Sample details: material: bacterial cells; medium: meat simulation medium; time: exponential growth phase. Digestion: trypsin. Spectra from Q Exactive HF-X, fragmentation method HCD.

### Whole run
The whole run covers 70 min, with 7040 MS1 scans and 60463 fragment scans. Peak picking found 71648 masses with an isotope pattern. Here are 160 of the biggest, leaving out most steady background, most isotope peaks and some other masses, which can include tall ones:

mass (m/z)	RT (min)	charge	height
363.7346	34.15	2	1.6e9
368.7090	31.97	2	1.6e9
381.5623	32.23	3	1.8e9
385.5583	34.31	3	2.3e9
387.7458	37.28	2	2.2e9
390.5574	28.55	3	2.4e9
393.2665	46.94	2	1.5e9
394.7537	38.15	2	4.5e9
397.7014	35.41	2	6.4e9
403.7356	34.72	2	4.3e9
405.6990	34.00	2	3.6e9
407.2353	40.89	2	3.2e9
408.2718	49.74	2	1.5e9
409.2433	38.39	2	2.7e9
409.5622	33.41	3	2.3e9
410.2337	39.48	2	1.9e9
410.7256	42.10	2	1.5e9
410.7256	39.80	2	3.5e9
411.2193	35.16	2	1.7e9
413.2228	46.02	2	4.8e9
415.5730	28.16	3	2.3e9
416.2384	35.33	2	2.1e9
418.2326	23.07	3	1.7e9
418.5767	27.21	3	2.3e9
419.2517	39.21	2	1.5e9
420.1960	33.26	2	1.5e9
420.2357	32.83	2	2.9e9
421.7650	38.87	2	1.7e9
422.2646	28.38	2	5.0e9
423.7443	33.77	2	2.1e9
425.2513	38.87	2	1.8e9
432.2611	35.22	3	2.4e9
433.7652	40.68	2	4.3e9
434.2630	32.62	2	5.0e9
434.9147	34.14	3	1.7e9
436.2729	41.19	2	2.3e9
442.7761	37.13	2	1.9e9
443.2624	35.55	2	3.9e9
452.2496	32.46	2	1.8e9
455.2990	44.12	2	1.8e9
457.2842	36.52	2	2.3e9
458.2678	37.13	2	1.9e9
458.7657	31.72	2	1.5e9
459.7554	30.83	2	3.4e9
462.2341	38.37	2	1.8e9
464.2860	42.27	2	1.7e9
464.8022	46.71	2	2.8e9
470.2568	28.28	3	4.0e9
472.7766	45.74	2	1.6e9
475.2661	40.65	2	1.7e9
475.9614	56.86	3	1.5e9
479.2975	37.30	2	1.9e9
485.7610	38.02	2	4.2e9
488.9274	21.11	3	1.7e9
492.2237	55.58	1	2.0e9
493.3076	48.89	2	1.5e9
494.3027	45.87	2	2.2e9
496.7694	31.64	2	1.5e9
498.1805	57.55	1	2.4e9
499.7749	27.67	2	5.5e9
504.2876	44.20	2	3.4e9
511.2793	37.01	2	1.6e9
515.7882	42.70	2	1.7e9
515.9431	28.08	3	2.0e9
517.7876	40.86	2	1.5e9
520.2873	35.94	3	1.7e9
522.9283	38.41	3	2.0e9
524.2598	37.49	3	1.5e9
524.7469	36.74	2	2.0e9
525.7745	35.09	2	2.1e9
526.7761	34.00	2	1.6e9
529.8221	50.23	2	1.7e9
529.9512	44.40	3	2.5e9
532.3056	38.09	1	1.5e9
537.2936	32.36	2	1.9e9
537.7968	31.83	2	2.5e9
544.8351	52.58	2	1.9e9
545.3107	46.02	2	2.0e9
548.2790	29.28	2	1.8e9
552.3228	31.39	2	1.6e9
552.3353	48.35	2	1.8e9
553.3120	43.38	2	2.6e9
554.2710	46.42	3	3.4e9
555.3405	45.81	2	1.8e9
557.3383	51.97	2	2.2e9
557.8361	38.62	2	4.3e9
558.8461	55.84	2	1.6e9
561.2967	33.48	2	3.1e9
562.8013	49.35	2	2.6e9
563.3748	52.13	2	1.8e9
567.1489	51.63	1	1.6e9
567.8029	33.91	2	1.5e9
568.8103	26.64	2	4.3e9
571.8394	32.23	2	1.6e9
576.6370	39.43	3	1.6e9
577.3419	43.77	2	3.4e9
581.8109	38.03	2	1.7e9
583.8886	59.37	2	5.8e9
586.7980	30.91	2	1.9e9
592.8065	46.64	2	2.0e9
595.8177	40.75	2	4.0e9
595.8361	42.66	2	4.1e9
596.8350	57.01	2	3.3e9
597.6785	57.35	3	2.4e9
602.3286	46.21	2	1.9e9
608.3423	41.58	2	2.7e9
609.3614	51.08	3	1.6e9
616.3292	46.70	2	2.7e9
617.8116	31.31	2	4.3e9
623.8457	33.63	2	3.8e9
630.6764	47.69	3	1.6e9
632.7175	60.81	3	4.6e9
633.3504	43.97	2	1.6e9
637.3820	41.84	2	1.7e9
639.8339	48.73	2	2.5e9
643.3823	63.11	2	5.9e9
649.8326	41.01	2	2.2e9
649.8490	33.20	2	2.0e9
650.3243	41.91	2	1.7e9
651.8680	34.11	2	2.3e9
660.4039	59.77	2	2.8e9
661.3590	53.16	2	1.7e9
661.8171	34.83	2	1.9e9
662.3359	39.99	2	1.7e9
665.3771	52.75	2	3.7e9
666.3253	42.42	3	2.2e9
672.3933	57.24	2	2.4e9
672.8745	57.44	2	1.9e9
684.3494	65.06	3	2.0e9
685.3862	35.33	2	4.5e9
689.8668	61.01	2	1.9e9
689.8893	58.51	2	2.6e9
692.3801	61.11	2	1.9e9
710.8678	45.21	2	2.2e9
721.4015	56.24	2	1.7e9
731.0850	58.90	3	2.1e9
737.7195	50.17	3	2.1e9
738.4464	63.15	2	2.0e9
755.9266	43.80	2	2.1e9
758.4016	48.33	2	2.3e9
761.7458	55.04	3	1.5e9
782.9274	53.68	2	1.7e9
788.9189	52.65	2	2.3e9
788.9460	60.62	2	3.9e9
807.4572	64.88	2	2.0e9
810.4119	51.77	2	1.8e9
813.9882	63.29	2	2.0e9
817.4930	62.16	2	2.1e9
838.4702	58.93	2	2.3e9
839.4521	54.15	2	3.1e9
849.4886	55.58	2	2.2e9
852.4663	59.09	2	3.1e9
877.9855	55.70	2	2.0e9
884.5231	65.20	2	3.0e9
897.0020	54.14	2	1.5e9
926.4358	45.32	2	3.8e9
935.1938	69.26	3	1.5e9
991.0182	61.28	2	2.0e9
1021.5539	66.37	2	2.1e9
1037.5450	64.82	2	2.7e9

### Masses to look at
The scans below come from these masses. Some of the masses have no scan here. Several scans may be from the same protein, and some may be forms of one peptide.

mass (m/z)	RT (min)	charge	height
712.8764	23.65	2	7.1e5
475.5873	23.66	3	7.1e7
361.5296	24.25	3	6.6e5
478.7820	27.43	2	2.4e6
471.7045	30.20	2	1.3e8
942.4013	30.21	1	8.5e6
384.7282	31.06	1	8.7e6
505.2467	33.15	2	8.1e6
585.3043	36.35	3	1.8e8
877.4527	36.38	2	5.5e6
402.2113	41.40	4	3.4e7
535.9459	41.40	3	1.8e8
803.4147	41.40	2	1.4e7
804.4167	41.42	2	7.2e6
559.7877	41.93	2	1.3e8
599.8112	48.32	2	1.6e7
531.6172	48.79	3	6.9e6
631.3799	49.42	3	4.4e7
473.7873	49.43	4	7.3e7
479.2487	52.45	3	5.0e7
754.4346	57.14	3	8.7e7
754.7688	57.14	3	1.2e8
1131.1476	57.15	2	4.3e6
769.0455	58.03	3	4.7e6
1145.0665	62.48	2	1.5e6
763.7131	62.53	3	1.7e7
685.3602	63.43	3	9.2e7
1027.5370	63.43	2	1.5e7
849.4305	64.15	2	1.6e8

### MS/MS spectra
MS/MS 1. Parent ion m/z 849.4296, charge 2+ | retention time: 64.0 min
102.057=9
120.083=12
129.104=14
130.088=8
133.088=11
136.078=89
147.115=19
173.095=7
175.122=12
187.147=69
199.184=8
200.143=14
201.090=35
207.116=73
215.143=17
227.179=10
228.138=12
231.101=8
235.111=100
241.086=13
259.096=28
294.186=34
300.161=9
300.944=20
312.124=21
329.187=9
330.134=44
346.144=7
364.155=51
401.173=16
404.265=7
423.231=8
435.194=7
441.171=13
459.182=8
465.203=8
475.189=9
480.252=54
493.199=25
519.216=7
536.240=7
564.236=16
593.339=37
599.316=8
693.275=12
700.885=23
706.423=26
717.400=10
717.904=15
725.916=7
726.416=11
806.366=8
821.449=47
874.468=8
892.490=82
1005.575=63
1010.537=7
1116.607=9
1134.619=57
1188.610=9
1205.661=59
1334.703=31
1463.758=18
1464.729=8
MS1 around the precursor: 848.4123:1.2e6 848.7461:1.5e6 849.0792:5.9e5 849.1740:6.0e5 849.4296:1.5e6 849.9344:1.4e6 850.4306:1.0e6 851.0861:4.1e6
Peak assignments: 235.111 b(2) | 136.078 imm Y | 892.490 y(8) | 207.116 a(2) | 1005.575 y(9) | 1205.661 y(11) | 1134.619 y(10) | 480.252 y(4) | 364.155 b(3) | 821.449 y(7) | 330.134 int AEE | 593.339 y(5) | 201.090 int AE | 294.186 y(2) | 1334.703 y(12) | 259.096 int EE | 706.423 y(6) | 493.199 b(4) | 312.124 int AEE-H2O | 147.115 y(1) | 1463.758 y(13) | 401.173 int AEEA | 564.236 b(5) | 129.104 y(1)-H2O | 241.086 int EE-H2O | 120.083 imm F | 693.275 b(6) | 227.179 int IL | 475.189 b(4)-H2O | 300.161 int LAD | 102.057 imm E | 1116.607 y(10)-H2O | 231.101 int EE-CO | 465.203 a(4) | 423.231 y(3) | 130.088 y(1)-NH3 | 806.366 b(7) | 199.184 int IL-CO | 173.095 int AE-CO | 536.240 a(5) | 346.144 b(3)-H2O
Rank 1: YAEEAELADILGEFK - very strong
Source protein: Polyribonucleotide nucleotidyltransferase (pnp, A0A1D2KHP7)

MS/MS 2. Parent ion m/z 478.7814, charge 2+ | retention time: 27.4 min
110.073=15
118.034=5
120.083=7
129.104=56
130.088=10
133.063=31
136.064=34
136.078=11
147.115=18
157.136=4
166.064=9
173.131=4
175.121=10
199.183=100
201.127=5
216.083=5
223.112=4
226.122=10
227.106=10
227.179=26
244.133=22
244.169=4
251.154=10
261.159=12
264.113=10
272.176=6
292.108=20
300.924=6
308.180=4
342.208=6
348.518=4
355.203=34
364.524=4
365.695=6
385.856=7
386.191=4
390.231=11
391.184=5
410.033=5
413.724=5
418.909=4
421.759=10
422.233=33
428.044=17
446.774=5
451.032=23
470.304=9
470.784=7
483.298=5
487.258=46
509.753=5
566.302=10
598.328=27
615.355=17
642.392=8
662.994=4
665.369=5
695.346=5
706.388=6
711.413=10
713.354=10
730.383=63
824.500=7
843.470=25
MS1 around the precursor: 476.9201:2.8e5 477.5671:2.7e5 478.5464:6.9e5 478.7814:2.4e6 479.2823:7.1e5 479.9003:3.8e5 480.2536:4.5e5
Peak assignments: 199.183 a(2) | 730.383 y(6) | 487.258 y(4) | 355.203 int KPE | 422.233 y(7)(2+) | 133.063 y(1) | 598.328 y(5)-NH3 | 227.179 b(2) | 843.470 y(7) | 244.133 y(4)(2+) | 615.355 y(5) | 261.159 y(2) | 227.106 int PE | 713.354 y(6)-NH3 | 470.304 b(4) | 824.500 b(7) | 365.695 y(6)(2+) | 342.208 b(3) | 413.724 y(7)-NH3(2+) | 483.298 int KPEK | 308.180 y(5)(2+)
Rank 1: LLDKPEKN - very strong
Source protein: Polyribonucleotide nucleotidyltransferase (pnp, A0A1D2KHP7)

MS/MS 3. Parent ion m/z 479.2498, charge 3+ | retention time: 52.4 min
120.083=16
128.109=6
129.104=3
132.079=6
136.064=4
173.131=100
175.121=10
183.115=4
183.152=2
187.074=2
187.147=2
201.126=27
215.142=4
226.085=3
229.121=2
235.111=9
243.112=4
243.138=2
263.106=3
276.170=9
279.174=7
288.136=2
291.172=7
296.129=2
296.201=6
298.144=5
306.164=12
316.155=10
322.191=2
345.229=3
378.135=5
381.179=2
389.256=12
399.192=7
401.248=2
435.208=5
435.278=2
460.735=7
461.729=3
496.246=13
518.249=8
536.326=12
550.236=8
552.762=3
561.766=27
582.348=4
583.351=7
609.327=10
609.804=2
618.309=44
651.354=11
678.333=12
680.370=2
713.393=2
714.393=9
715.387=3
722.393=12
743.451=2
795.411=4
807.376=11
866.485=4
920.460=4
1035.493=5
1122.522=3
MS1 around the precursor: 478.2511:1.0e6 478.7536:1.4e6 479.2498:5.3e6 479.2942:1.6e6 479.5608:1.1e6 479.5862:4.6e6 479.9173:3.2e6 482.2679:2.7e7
Peak assignments: 173.131 a(2) | 618.309 y(10)(2+) | 201.126 b(2) | 561.766 y(9)(2+) | 678.333 y(5) | 306.164 y(2) | 807.376 y(6) | 316.155 int LSD | 175.121 y(1) | 518.249 y(8)(2+) | 550.236 y(4) | 460.735 y(7)(2+) | 296.201 b(3)-H2O | 435.208 y(3) | 1035.493 y(8) | 298.144 int LSD-H2O | 215.142 int LE-CO | 920.460 y(7) | 183.115 b(2)-H2O | 1122.522 y(9) | 552.762 y(9)-H2O(2+) | 229.121 int DL | 243.138 int LE | 401.248 b(4)
Rank 1: SILSDLEKDEMR - very strong
Source protein: Polyribonucleotide nucleotidyltransferase (pnp, A0A1D2KHP7)

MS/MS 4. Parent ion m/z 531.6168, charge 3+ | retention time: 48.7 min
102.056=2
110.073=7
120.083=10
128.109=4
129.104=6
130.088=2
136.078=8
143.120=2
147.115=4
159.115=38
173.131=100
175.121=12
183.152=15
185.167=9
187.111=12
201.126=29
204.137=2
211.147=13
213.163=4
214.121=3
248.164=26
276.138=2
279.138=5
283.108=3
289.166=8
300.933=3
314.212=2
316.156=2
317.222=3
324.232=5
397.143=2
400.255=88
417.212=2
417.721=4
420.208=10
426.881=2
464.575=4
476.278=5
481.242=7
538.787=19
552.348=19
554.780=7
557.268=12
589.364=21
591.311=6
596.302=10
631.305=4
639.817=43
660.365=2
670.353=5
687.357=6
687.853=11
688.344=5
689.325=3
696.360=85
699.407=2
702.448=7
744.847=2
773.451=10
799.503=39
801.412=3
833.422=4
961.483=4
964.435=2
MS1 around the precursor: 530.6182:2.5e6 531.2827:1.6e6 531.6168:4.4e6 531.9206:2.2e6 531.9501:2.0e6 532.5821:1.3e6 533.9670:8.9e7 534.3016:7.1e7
Peak assignments: 173.131 a(2) | 696.360 y(11)(2+) | 639.817 y(10)(2+) | 201.126 b(2) | 538.787 y(8)(2+) | 175.121 y(1) | 687.853 y(11)-NH3(2+) | 596.302 y(9)(2+) | 687.357 y(11)-H2O(2+) | 591.311 y(4) | 631.305 b(11)(2+) | 417.721 y(6)(2+) | 464.575 y(11)(3+) | 316.156 int LSD | 426.881 y(10)(3+) | 102.056 imm E | 314.212 b(3)
Rank 1: SILSDLEKDEMRR selected as M+1 - very strong
Source protein: Polyribonucleotide nucleotidyltransferase (pnp, A0A1D2KHP7)

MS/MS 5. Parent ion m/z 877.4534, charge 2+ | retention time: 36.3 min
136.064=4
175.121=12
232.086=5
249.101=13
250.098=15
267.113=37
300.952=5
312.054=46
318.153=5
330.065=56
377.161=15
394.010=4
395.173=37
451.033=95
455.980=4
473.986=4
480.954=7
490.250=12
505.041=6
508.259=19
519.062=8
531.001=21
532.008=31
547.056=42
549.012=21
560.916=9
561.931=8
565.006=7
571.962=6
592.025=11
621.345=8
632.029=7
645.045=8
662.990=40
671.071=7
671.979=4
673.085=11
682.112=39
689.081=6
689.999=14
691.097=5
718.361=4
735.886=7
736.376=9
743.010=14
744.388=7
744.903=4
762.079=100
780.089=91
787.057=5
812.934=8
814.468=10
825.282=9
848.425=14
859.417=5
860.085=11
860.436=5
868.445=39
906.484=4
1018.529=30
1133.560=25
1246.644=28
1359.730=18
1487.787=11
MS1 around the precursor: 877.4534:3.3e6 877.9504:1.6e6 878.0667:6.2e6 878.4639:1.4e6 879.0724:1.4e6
Peak assignments: 868.445 precursor-H2O(2+) | 267.113 b(2) | 395.173 b(3) | 1018.529 y(9) | 1246.644 y(11) | 1133.560 y(10) | 508.259 b(4) | 1359.730 y(12) | 377.161 b(3)-H2O | 848.425 y(7) | 249.101 b(2)-H2O | 175.121 y(1) | 490.250 b(4)-H2O | 1487.787 y(13) | 736.376 b(6) | 812.934 y(14)(2+) | 621.345 b(5) | 735.886 y(13)-NH3(2+) | 718.361 b(6)-H2O | 906.484 b(8)
Rank 1: EHQIIDGLGEEETKR - very strong
Source protein: Polyribonucleotide nucleotidyltransferase (pnp, A0A1D2KHP7)

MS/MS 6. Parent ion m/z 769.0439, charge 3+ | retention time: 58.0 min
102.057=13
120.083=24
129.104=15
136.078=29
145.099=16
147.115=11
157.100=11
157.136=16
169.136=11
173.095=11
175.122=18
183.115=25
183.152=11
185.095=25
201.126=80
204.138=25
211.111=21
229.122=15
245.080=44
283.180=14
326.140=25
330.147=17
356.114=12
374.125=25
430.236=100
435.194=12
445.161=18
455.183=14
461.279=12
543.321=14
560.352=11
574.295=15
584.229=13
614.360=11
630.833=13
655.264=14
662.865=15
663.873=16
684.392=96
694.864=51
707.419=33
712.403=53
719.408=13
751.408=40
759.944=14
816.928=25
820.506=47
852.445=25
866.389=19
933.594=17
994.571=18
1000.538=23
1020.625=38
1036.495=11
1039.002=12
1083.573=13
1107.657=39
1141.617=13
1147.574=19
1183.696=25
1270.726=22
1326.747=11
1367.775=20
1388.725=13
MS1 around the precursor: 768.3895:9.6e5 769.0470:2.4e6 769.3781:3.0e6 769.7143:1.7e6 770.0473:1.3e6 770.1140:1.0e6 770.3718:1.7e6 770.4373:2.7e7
Peak assignments: 201.126 a(2) | 694.864 y(12)(2+) | 751.408 y(13)(2+) | 852.445 y(15)(2+) | 326.140 b(3)-H2O | 374.125 int DEE | 816.928 y(14)(2+) | 120.083 imm F | 1000.538 y(8) | 211.111 b(2)-H2O | 1147.574 y(9) | 175.122 y(1) | 445.161 int DEEA | 574.295 y(9)(2+) | 229.122 b(2) | 662.865 y(12)-CH4SO(2+) | 455.183 b(4)-H2O | 655.264 b(6)-H2O | 1388.725 y(12) | 630.833 y(10)(2+) | 719.408 y(13)-CH4SO(2+) | 584.229 b(5)-H2O | 102.057 a(1) | 1083.573 y(9)-CH4SO | 356.114 int DEE-H2O | 1039.002 y(18)(2+)
Rank 1: EVDEEAMLGAIM[Oxidation]FGHEEIIR - strong
Source protein: Polyribonucleotide nucleotidyltransferase (pnp, A0A1D2KHP7)

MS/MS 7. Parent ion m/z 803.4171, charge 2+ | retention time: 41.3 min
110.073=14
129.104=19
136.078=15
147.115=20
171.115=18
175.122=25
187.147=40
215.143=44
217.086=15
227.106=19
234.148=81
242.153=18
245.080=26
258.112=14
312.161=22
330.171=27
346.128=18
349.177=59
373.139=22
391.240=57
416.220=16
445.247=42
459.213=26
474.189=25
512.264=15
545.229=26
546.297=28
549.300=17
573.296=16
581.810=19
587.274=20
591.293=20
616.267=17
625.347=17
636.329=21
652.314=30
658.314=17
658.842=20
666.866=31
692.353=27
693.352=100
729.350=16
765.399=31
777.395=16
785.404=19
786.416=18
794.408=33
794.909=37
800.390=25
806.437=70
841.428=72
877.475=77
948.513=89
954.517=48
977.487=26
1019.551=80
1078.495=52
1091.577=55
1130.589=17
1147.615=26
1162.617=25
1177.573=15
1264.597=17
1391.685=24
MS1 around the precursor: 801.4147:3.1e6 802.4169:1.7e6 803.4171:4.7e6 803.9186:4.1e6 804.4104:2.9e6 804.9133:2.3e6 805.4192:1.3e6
Peak assignments: 841.428 y(7) | 1091.577 y(9) | 954.517 y(8) | 794.909 precursor-NH3(2+) | 794.408 precursor-H2O(2+) | 666.866 y(12)(2+) | 765.399 b(8) | 652.314 b(7) | 546.297 y(9)(2+) | 1162.617 y(10) | 175.122 y(1) | 581.810 y(10)(2+) | 242.153 int GLA | 625.347 y(5) | 573.296 y(10)-NH3(2+) | 512.264 y(4) | 110.073 imm H
Rank 1: GTDGLAHISELAHER - very strong
Source protein: Polyribonucleotide nucleotidyltransferase (pnp, A0A1D2KHP7)
Probably co-isolated: ITDEQAAALGSSLNSK/2 at m/z 802.92, with 147.115 y(1) | 215.143 b(2) | 234.148 y(2) | 330.171 b(3) | 459.213 b(4) | 587.274 b(5) | 658.314 b(6) | 729.350 b(7) | 800.390 b(8)

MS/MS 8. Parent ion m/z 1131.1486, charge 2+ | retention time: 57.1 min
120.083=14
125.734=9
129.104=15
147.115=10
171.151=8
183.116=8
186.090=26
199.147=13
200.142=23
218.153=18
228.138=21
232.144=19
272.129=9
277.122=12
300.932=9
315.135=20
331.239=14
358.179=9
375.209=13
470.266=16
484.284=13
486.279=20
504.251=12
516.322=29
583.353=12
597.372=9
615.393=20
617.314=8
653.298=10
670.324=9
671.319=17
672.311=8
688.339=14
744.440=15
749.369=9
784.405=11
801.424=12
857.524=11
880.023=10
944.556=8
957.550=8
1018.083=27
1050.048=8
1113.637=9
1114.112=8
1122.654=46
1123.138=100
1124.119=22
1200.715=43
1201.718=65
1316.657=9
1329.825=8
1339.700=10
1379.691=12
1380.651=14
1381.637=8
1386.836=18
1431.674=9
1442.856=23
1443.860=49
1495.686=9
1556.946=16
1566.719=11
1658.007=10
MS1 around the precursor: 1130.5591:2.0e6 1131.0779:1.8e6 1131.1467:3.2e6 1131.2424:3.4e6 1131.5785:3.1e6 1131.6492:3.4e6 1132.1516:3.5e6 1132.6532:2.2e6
Peak assignments: 1200.715 y(11) | 516.322 y(5) | 200.142 a(2) | 1442.856 y(14) | 228.138 b(2) | 615.393 y(6) | 218.153 y(2) | 744.440 y(7) | 129.104 y(1)-H2O | 120.083 imm F | 688.339 b(6)-H2O | 331.239 y(3) | 375.209 b(3) | 504.251 b(4) | 801.424 b(7)-H2O | 857.524 y(8) | 147.115 y(1) | 358.179 b(3)-NH3
Rank 1: QVFETTLGGKPFVIEVGQIAK - very strong
Source protein: Polyribonucleotide nucleotidyltransferase (pnp, A0A1D2KHP7)

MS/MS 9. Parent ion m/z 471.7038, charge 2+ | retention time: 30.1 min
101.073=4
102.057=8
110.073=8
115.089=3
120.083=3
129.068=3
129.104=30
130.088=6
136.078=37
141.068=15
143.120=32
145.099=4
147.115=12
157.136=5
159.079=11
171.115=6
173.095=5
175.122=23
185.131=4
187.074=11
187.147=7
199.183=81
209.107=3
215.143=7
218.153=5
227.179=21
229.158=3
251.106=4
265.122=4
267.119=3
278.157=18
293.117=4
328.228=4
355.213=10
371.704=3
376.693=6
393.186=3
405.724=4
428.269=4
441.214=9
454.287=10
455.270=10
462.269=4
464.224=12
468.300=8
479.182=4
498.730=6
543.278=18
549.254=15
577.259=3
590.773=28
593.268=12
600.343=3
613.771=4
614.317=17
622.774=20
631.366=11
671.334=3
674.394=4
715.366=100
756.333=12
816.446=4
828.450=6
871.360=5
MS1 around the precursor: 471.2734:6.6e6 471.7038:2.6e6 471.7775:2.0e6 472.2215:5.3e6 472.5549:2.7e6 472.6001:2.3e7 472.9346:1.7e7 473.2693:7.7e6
Peak assignments: 136.078 imm Y | 129.104 y(1)-H2O | 278.157 y(2) | 464.224 y(4) | 147.115 y(1) | 756.333 y(6) | 593.268 y(5) | 159.079 a(2) | 187.074 b(2) | 102.057 imm E | 130.088 y(1)-NH3 | 871.360 y(7) | 479.182 b(4) | 393.186 y(3)
Rank 1: ADYEADMK - very strong
Source protein: Polyribonucleotide nucleotidyltransferase (pnp, A0A1D2KHP7)
Probably co-isolated: KTLAGEGQYLHAK/3 at m/z 472.60, with 218.153 y(2) | 355.213 y(3) | 468.300 y(4) | 600.343 b(6) | 631.366 y(5) | 816.446 y(7)

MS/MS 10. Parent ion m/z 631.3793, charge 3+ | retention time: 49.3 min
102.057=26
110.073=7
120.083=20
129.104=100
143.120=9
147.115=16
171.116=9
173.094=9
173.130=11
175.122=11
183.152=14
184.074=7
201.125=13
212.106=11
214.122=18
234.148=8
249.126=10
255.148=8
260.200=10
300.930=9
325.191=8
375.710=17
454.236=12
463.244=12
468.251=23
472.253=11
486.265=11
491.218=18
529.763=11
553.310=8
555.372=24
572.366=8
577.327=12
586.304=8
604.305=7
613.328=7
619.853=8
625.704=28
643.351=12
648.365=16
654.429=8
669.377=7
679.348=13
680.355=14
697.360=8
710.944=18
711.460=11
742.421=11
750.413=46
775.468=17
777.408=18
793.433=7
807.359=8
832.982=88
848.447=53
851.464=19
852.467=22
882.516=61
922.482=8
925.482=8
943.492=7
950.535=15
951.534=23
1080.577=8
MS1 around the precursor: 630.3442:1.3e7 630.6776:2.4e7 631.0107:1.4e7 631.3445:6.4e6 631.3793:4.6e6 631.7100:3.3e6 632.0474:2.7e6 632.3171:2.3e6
Peak assignments: 832.982 y(15)(2+) | 882.516 y(16)(2+) | 625.704 precursor-NH3(3+) | 102.057 imm E | 555.372 y(5) | 710.944 y(13)(2+) | 775.468 y(14)(2+) | 454.236 b(4)-H2O | 175.122 y(1) | 472.253 b(4) | 619.853 b(11)(2+) | 255.148 y(2)-NH3 | 325.191 b(3)-H2O | 669.377 b(12)(2+)
Rank 1: KVDEIRPLASEVGILPR - strong
Source protein: Polyribonucleotide nucleotidyltransferase (pnp, A0A1D2KHP7)
Probably co-isolated: ANKTDLVNSVAEATELSK/3 at m/z 630.68, with 147.115 y(1) | 234.148 y(2) | 577.327 y(5) | 643.351 b(6) | 648.365 y(6) | 742.421 b(7) | 777.408 y(7) | 848.447 y(8) | 943.492 b(9)

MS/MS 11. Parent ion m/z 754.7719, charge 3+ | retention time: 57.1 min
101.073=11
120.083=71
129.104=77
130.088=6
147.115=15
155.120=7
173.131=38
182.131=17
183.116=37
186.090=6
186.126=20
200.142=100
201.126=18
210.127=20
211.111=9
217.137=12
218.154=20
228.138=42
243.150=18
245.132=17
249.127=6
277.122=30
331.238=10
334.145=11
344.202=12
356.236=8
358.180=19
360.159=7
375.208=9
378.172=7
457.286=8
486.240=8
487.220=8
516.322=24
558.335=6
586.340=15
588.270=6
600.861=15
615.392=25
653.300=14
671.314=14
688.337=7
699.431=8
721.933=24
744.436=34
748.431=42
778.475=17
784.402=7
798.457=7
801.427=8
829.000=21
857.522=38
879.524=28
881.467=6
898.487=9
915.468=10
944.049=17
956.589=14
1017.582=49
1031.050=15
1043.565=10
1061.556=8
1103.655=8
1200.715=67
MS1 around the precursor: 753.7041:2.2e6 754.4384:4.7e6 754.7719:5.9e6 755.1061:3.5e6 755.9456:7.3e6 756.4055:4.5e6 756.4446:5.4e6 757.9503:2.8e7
Peak assignments: 200.142 a(2) | 129.104 y(1)-H2O | 120.083 imm F | 1200.715 y(11) | 1017.582 y(19)(2+) | 228.138 b(2) | 748.431 precursor-H2O(3+) | 857.522 y(8) | 744.436 y(7) | 277.122 int FE | 879.524 y(17)(2+) | 615.392 y(6) | 516.322 y(5) | 721.933 y(14)(2+) | 829.000 y(16)(2+) | 210.127 b(2)-H2O | 186.126 int GK | 218.154 y(2) | 358.180 b(3)-NH3 | 201.126 y(2)-NH3 | 243.150 int GGK | 245.132 int PF | 944.049 y(18)(2+) | 778.475 y(15)(2+) | 600.861 y(11)(2+) | 147.115 y(1) | 956.589 y(9) | 344.202 int PFV | 217.137 int PF-CO | 101.073 a(1) | 1043.565 b(10)-H2O | 915.468 b(9)-H2O | 331.238 y(3) | 375.208 b(3) | 211.111 b(2)-NH3 | 801.427 b(7)-H2O | 486.240 b(4)-H2O | 1103.655 y(10) | 356.236 int LGGK | 457.286 int PFVI | 688.337 b(6)-H2O | 378.172 int FET | 360.159 int FET-H2O | 130.088 y(1)-NH3 | 186.090 int GQ | 588.270 b(5)-NH3 | 249.127 int FE-CO
Rank 1: QVFETTLGGKPFVIEVGQIAK selected as M+1 - very strong
Source protein: Polyribonucleotide nucleotidyltransferase (pnp, A0A1D2KHP7)

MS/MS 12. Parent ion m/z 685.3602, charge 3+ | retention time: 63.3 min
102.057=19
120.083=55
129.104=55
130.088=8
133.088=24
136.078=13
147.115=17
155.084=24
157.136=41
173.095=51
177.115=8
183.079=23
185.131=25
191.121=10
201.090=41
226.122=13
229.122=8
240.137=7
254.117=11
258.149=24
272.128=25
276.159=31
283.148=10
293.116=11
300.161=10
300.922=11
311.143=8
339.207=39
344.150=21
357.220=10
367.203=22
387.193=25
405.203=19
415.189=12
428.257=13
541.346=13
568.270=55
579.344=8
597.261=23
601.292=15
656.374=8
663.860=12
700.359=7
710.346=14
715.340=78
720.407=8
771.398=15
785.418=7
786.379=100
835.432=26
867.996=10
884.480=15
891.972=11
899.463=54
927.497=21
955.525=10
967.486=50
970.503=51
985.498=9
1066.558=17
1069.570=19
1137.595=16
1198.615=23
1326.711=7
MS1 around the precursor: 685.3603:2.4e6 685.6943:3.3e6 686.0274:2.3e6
Peak assignments: 786.379 y(6) | 715.340 y(5) | 120.083 imm F | 129.104 y(1)-H2O | 568.270 y(4) | 899.463 y(7) | 970.503 y(8) | 173.095 a(2) | 967.486 b(9)-H2O | 201.090 b(2) | 157.136 int AI-CO | 276.159 y(2) | 835.432 y(14)(2+) | 272.128 b(3) | 185.131 int AI | 387.193 y(3)-H2O | 258.149 y(2)-H2O | 1198.615 y(10) | 597.261 b(6)-H2O | 183.079 b(2)-H2O | 367.203 b(4)-H2O | 344.150 int IDD | 927.497 y(16)(2+) | 1069.570 y(9) | 102.057 a(1) | 405.203 y(3) | 1066.558 b(10)-H2O | 147.115 y(1) | 1137.595 b(11)-H2O | 710.346 b(7)-H2O | 136.078 imm Y | 428.257 int KEVA | 663.860 y(11)(2+) | 415.189 int AIDD | 891.972 y(15)(2+) | 254.117 b(3)-H2O | 293.116 int YE | 300.161 int AID | 357.220 int DLK | 283.148 int FY-CO | 985.498 b(9) | 720.407 y(12)(2+) | 130.088 y(1)-NH3 | 311.143 int FY | 229.122 int ID | 1326.711 y(11)
Rank 1: EAAIDDLKEVALAFYEEK - very strong
Source protein: Polyribonucleotide nucleotidyltransferase (pnp, A0A1D2KHP7)

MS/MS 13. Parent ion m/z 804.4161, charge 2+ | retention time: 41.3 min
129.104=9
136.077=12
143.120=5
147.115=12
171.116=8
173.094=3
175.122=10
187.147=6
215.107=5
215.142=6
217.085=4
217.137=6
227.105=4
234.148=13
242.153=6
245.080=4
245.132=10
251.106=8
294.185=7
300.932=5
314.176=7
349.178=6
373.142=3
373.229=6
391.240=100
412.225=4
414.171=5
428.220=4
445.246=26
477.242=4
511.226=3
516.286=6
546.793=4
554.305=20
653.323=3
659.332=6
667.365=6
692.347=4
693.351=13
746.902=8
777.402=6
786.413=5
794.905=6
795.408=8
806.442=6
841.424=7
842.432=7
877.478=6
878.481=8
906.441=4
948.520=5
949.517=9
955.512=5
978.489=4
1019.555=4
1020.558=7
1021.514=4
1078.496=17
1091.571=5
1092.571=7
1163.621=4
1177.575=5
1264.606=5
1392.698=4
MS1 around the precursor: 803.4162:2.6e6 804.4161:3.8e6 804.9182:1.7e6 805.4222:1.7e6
Peak assignments: 175.122 y(1) | 795.408 precursor-NH3(2+) iso1 | 842.432 y(7) iso1 | 841.424 y(7) | 1092.571 y(9) iso1 | 794.905 precursor-NH3(2+) | 1091.571 y(9)
Rank 1: GTDGLAHISELAHER selected as M+2 - weak; DVVYIEAEESAARR - very weak
Source protein: Polyribonucleotide nucleotidyltransferase (pnp, A0A1D2KHP7), if the peptide is right

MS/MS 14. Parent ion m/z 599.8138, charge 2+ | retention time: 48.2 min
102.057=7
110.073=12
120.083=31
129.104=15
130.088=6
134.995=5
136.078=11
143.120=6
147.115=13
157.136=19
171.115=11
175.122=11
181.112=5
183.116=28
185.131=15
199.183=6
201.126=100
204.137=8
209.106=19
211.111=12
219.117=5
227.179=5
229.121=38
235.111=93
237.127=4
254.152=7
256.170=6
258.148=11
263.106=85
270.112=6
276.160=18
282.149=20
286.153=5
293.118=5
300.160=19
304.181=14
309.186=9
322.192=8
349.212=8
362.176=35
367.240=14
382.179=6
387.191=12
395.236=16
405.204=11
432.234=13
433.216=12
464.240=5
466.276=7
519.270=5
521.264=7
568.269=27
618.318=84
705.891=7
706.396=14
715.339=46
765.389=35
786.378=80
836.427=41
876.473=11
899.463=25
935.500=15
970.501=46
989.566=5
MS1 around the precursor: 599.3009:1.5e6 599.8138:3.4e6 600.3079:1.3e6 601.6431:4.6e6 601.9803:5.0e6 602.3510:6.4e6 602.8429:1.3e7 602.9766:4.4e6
Against scan 12, this peptide measures about 855.45 Da lighter. Recurring here: that scan's y(1), y(2), y(3), y(4), y(5), y(6), y(7) and y(8).
Peak assignments: 201.126 a(2) | 786.378 y(6) | 970.501 y(8) | 715.339 y(5) | 229.121 b(2) | 120.083 imm F | 568.269 y(4) | 899.463 y(7) | 282.149 b(3)-H2O | 157.136 int AL-CO | 300.160 b(3) | 276.160 y(2) | 395.236 b(4)-H2O | 129.104 y(1)-H2O | 185.131 int AL | 147.115 y(1) | 211.111 b(2)-H2O | 387.191 y(3)-H2O | 258.148 y(2)-H2O | 171.115 int VA | 136.078 imm Y | 405.204 y(3) | 466.276 b(5)-H2O | 102.057 a(1) | 382.179 int AFY | 143.120 int VA-CO | 256.170 int ALA | 130.088 y(1)-NH3 | 293.118 int YE | 219.117 int AF
Rank 1: EVALAFYEEK - very strong
Source protein: Polyribonucleotide nucleotidyltransferase (pnp, A0A1D2KHP7)

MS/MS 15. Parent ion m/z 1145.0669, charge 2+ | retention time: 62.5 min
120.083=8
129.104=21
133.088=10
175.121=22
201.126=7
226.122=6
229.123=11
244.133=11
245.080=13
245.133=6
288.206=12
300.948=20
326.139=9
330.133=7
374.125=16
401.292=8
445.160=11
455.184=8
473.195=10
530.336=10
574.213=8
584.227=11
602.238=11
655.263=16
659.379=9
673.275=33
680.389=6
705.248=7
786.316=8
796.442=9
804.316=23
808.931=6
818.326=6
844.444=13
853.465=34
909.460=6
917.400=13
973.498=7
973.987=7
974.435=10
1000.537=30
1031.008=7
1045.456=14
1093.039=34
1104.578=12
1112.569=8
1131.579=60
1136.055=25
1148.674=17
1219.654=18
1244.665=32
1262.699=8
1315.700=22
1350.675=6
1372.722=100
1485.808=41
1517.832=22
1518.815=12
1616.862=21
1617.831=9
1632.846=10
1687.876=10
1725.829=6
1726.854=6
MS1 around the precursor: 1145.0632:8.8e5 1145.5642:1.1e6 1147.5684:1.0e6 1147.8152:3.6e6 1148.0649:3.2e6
Against scan 6, the neutral mass is about 15.99 Da lighter. Shared peaks include scan 6's b(2), y(1) and y(8). Shifted by that mass, divided by the ion's charge: scan 6's y(9) to 1131.579, y(12) to 1372.722, y(14)(2+) to 808.931, y(15)(2+) to 844.444, y(18)(2+) to 1031.008.
Peak assignments: 1372.722 y(12) | 1131.579 y(9) | 1485.808 y(13) | 853.465 y(7) | 673.275 b(6) | 1244.665 y(10) | 1000.537 y(8) | 1136.055 precursor-H2O(2+) | 804.316 b(7) | 175.121 y(1) | 1315.700 y(11) | 1616.862 y(14) | 374.125 int DEE | 655.263 b(6)-H2O | 1045.456 b(10) | 245.080 int DE | 917.400 b(8) | 844.444 y(15)(2+) | 288.206 y(2) | 445.160 int DEEA | 584.227 b(5)-H2O | 229.123 b(2) | 602.238 b(5) | 473.195 b(4) | 1687.876 y(15) | 530.336 y(4) | 974.435 b(9) | 796.442 y(6) | 659.379 y(5) | 326.139 b(3)-H2O | 786.316 b(7)-H2O | 401.292 y(3) | 120.083 imm F | 455.184 b(4)-H2O | 201.126 a(2) | 973.498 y(17)(2+) | 1031.008 y(18)(2+) | 330.133 int EEA | 808.931 y(14)(2+) | 245.133 int ML
Rank 1: EVDEEAMLGAIMFGHEEIIR - very strong
Source protein: Polyribonucleotide nucleotidyltransferase (pnp, A0A1D2KHP7)

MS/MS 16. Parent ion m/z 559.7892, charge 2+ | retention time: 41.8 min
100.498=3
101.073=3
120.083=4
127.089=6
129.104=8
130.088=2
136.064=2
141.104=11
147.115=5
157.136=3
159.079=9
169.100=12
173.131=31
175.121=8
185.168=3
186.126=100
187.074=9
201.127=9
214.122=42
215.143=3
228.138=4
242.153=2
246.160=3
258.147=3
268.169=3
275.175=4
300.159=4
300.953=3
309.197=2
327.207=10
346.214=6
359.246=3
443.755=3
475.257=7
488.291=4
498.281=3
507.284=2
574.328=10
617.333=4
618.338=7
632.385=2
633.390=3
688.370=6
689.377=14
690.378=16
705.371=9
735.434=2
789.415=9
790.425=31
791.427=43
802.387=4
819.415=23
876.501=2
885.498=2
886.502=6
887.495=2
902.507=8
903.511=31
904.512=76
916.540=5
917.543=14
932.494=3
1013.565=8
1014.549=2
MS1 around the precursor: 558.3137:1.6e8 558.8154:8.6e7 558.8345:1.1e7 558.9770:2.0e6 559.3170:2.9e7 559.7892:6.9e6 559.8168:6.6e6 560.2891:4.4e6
Peak assignments: 819.415 y(8) | 574.328 y(6) | 159.079 a(2) | 187.074 b(2) | 705.371 y(7) | 201.127 y(2)-NH3 | 129.104 y(1)-H2O | 475.257 y(5) | 346.214 y(4) | 147.115 y(1) | 802.387 y(8)-NH3 | 300.159 b(3) | 275.175 y(3) | 932.494 y(9) | 258.147 y(3)-NH3 | 130.088 y(1)-NH3
Rank 1: DAINMVEAGAK - very strong
Source protein: Polyribonucleotide nucleotidyltransferase (pnp, A0A1D2KHP7)

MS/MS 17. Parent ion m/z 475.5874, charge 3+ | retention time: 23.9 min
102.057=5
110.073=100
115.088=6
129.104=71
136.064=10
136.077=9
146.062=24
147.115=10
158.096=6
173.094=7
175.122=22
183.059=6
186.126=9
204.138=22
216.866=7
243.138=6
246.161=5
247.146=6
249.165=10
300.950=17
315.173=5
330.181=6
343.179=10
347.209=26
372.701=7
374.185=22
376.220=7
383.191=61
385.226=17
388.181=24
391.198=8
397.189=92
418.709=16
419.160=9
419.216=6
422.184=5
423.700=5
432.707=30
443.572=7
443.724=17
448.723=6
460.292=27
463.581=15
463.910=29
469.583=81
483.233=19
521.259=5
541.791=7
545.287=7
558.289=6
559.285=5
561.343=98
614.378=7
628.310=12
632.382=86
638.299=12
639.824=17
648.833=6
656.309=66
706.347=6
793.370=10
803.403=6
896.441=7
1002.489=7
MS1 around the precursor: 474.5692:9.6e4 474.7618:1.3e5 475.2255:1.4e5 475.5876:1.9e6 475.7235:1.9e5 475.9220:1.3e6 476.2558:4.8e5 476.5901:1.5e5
Peak assignments: 110.073 imm H | 561.343 y(5) | 397.189 b(7)(2+) | 632.382 y(6) | 469.583 precursor-H2O(3+) | 656.309 b(6) | 432.707 b(8)(2+) | 460.292 y(4) | 347.209 y(3) | 388.181 b(7)-H2O(2+) | 175.122 y(1) | 483.233 b(9)(2+) | 385.226 y(7)(2+) | 628.310 a(6) | 638.299 b(6)-H2O | 793.370 b(7) | 343.179 b(3) | 376.220 y(7)-H2O(2+) | 541.791 y(10)(2+) | 173.094 int AT | 158.096 y(1)-NH3 | 330.181 y(3)-NH3 | 423.700 b(8)-H2O(2+) | 102.057 a(1) | 246.161 y(2)
Rank 1: EGRPSEHATLTAR - very strong
Source protein: Polyribonucleotide nucleotidyltransferase (pnp, A0A1D2KHP7)

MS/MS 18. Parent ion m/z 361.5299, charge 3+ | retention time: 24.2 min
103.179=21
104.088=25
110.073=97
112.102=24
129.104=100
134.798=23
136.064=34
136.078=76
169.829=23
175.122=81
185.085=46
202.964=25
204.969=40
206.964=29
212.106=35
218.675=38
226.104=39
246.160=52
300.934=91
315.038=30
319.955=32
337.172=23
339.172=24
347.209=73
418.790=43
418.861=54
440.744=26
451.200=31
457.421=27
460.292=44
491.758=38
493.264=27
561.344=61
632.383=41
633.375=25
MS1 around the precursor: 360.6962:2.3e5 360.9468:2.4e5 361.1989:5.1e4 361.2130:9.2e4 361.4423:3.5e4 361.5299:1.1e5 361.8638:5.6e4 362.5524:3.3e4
Compared with scan 17, the neutral mass is about 342.17 Da lighter. The peaks in common include that scan's y(1), y(2), y(3), y(4), y(5) and y(6). Moved by the same mass, divided by the ion's charge: scan 17's b(7) to 451.200 (b(4) here), b(7)(2+) to 226.104 (b(4)(2+) here).
Peak assignments: 110.073 imm H | 175.122 y(1) | 347.209 y(3) | 561.344 y(5) | 246.160 y(2) | 460.292 y(4) | 632.383 y(6) | 226.104 b(4)(2+) | 451.200 b(4) | 493.264 y(9)(2+) | 440.744 y(8)-H2O(2+)
Rank 1: PSEHATLTAR - very strong
Source protein: Polyribonucleotide nucleotidyltransferase (pnp, A0A1D2KHP7)

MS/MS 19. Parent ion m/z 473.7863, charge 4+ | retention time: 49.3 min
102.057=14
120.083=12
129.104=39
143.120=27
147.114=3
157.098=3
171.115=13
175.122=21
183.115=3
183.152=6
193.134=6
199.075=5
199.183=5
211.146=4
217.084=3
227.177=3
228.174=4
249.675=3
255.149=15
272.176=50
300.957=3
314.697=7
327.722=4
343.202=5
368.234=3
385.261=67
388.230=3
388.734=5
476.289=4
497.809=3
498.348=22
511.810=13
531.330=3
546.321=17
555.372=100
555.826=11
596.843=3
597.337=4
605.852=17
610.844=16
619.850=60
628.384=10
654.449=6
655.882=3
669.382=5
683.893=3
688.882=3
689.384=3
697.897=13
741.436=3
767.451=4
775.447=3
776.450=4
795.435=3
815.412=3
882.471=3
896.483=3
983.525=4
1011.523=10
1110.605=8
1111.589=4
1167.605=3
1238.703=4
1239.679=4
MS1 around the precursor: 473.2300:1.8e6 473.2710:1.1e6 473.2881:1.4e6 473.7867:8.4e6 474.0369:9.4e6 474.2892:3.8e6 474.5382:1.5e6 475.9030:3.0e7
Same neutral mass as scan 10, in a different charge state and at about the same time. Shared peaks include scan 10's b(11)(2+), b(12)(2+), y(1) and y(5).
Peak assignments: 555.372 y(5) | 385.261 y(3) | 619.850 b(11)(2+) | 272.176 y(2) | 129.104 int VG-CO | 143.120 int GI-CO | 498.348 y(4) | 175.122 y(1) | 546.321 b(10)-H2O(2+) | 610.844 b(11)-H2O(2+) | 255.149 y(2)-NH3 | 102.057 imm E | 171.115 int GI | 697.897 b(13)(2+) | 511.810 b(9)(2+) | 193.134 y(3)(2+) | 199.183 int IL-CO | 343.202 b(3) | 199.075 int SE-H2O | 669.382 b(12)(2+) | 1238.703 b(11) | 228.174 b(2) | 476.289 b(8)(2+) | 597.337 int PLASEV | 211.146 b(2)-NH3 | 327.722 y(6)(2+) | 689.384 b(13)-NH3(2+) | 368.234 y(3)-NH3 | 217.084 int SE | 227.177 int IL | 741.436 b(6) | 157.098 int VG | 249.675 y(4)(2+) | 688.882 b(13)-H2O(2+)
Rank 1: KVDEIRPLASEVGILPR - very strong
Source protein: Polyribonucleotide nucleotidyltransferase (pnp, A0A1D2KHP7)

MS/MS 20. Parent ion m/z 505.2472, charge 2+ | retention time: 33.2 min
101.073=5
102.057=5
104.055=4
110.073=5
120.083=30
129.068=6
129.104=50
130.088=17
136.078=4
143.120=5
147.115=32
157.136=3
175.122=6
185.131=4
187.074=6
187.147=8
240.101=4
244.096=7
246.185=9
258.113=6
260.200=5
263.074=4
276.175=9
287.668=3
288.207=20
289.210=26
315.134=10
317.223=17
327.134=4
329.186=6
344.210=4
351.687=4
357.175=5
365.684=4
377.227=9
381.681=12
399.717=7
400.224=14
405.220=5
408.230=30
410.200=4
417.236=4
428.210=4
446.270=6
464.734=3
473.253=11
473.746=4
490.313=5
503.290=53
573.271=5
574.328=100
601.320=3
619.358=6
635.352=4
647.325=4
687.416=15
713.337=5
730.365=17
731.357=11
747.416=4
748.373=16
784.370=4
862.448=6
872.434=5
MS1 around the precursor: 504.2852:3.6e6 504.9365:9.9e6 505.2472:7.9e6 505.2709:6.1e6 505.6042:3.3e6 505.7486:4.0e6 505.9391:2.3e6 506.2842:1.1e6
Peak assignments: 129.104 y(1)-H2O | 147.115 y(1) | 130.088 y(1)-NH3 | 377.227 y(3) | 246.185 y(2) | 862.448 y(7) | 619.358 y(5) | 102.057 imm E | 101.073 imm Q | 490.313 y(4) | 747.416 y(6) | 327.134 b(3)-CH4SO | 104.055 imm M | 263.074 b(2)
Rank 1: M[Oxidation]DQEIMVK - strong
Source protein: Polyribonucleotide nucleotidyltransferase (pnp, A0A1D2KHP7)

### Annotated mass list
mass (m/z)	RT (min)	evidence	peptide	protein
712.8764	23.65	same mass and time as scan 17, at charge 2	EGRPSEHATLTAR	pnp
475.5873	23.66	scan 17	EGRPSEHATLTAR	pnp
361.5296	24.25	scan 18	PSEHATLTAR	pnp
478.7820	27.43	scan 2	LLDKPEKN	pnp
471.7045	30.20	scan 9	ADYEADMK	pnp
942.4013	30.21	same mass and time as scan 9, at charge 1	ADYEADMK	pnp
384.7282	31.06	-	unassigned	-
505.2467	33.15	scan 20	M[Oxidation]DQEIMVK	pnp
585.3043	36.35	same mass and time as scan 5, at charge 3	EHQIIDGLGEEETKR	pnp
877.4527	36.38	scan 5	EHQIIDGLGEEETKR	pnp
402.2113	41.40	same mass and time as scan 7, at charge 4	GTDGLAHISELAHER	pnp
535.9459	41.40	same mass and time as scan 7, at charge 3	GTDGLAHISELAHER	pnp
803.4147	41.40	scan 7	GTDGLAHISELAHER	pnp
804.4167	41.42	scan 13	GTDGLAHISELAHER selected as M+2 (only a guess)	pnp, if the peptide is right
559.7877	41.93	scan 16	DAINMVEAGAK	pnp
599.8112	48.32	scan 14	EVALAFYEEK	pnp
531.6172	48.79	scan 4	SILSDLEKDEMRR selected as M+1	pnp
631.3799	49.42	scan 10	KVDEIRPLASEVGILPR	pnp
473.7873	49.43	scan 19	KVDEIRPLASEVGILPR	pnp
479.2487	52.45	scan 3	SILSDLEKDEMR	pnp
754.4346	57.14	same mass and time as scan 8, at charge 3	QVFETTLGGKPFVIEVGQIAK	pnp
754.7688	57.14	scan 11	QVFETTLGGKPFVIEVGQIAK selected as M+1	pnp
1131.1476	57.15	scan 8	QVFETTLGGKPFVIEVGQIAK	pnp
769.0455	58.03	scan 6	EVDEEAMLGAIM[Oxidation]FGHEEIIR	pnp
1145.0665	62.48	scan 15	EVDEEAMLGAIMFGHEEIIR	pnp
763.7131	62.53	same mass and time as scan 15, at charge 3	EVDEEAMLGAIMFGHEEIIR	pnp
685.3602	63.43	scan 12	EAAIDDLKEVALAFYEEK	pnp
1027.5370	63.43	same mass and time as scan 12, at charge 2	EAAIDDLKEVALAFYEEK	pnp
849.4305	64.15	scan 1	YAEEAELADILGEFK	pnp

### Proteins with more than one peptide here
- Scans 1, 2, 3, 4, 5, 6, 7, 8, 9, 10, 11, 12, 14, 15, 16, 17, 18, 19 and 20: 16 peptides of Polyribonucleotide nucleotidyltransferase (pnp, A0A1D2KHP7). These scans cover residues 5-25, 80-92, 183-213, 247-254, 266-311, 324-340, 365-379, 648-662, 672-679 and 696-703 of its 703 residues. Scan 13 may belong here too.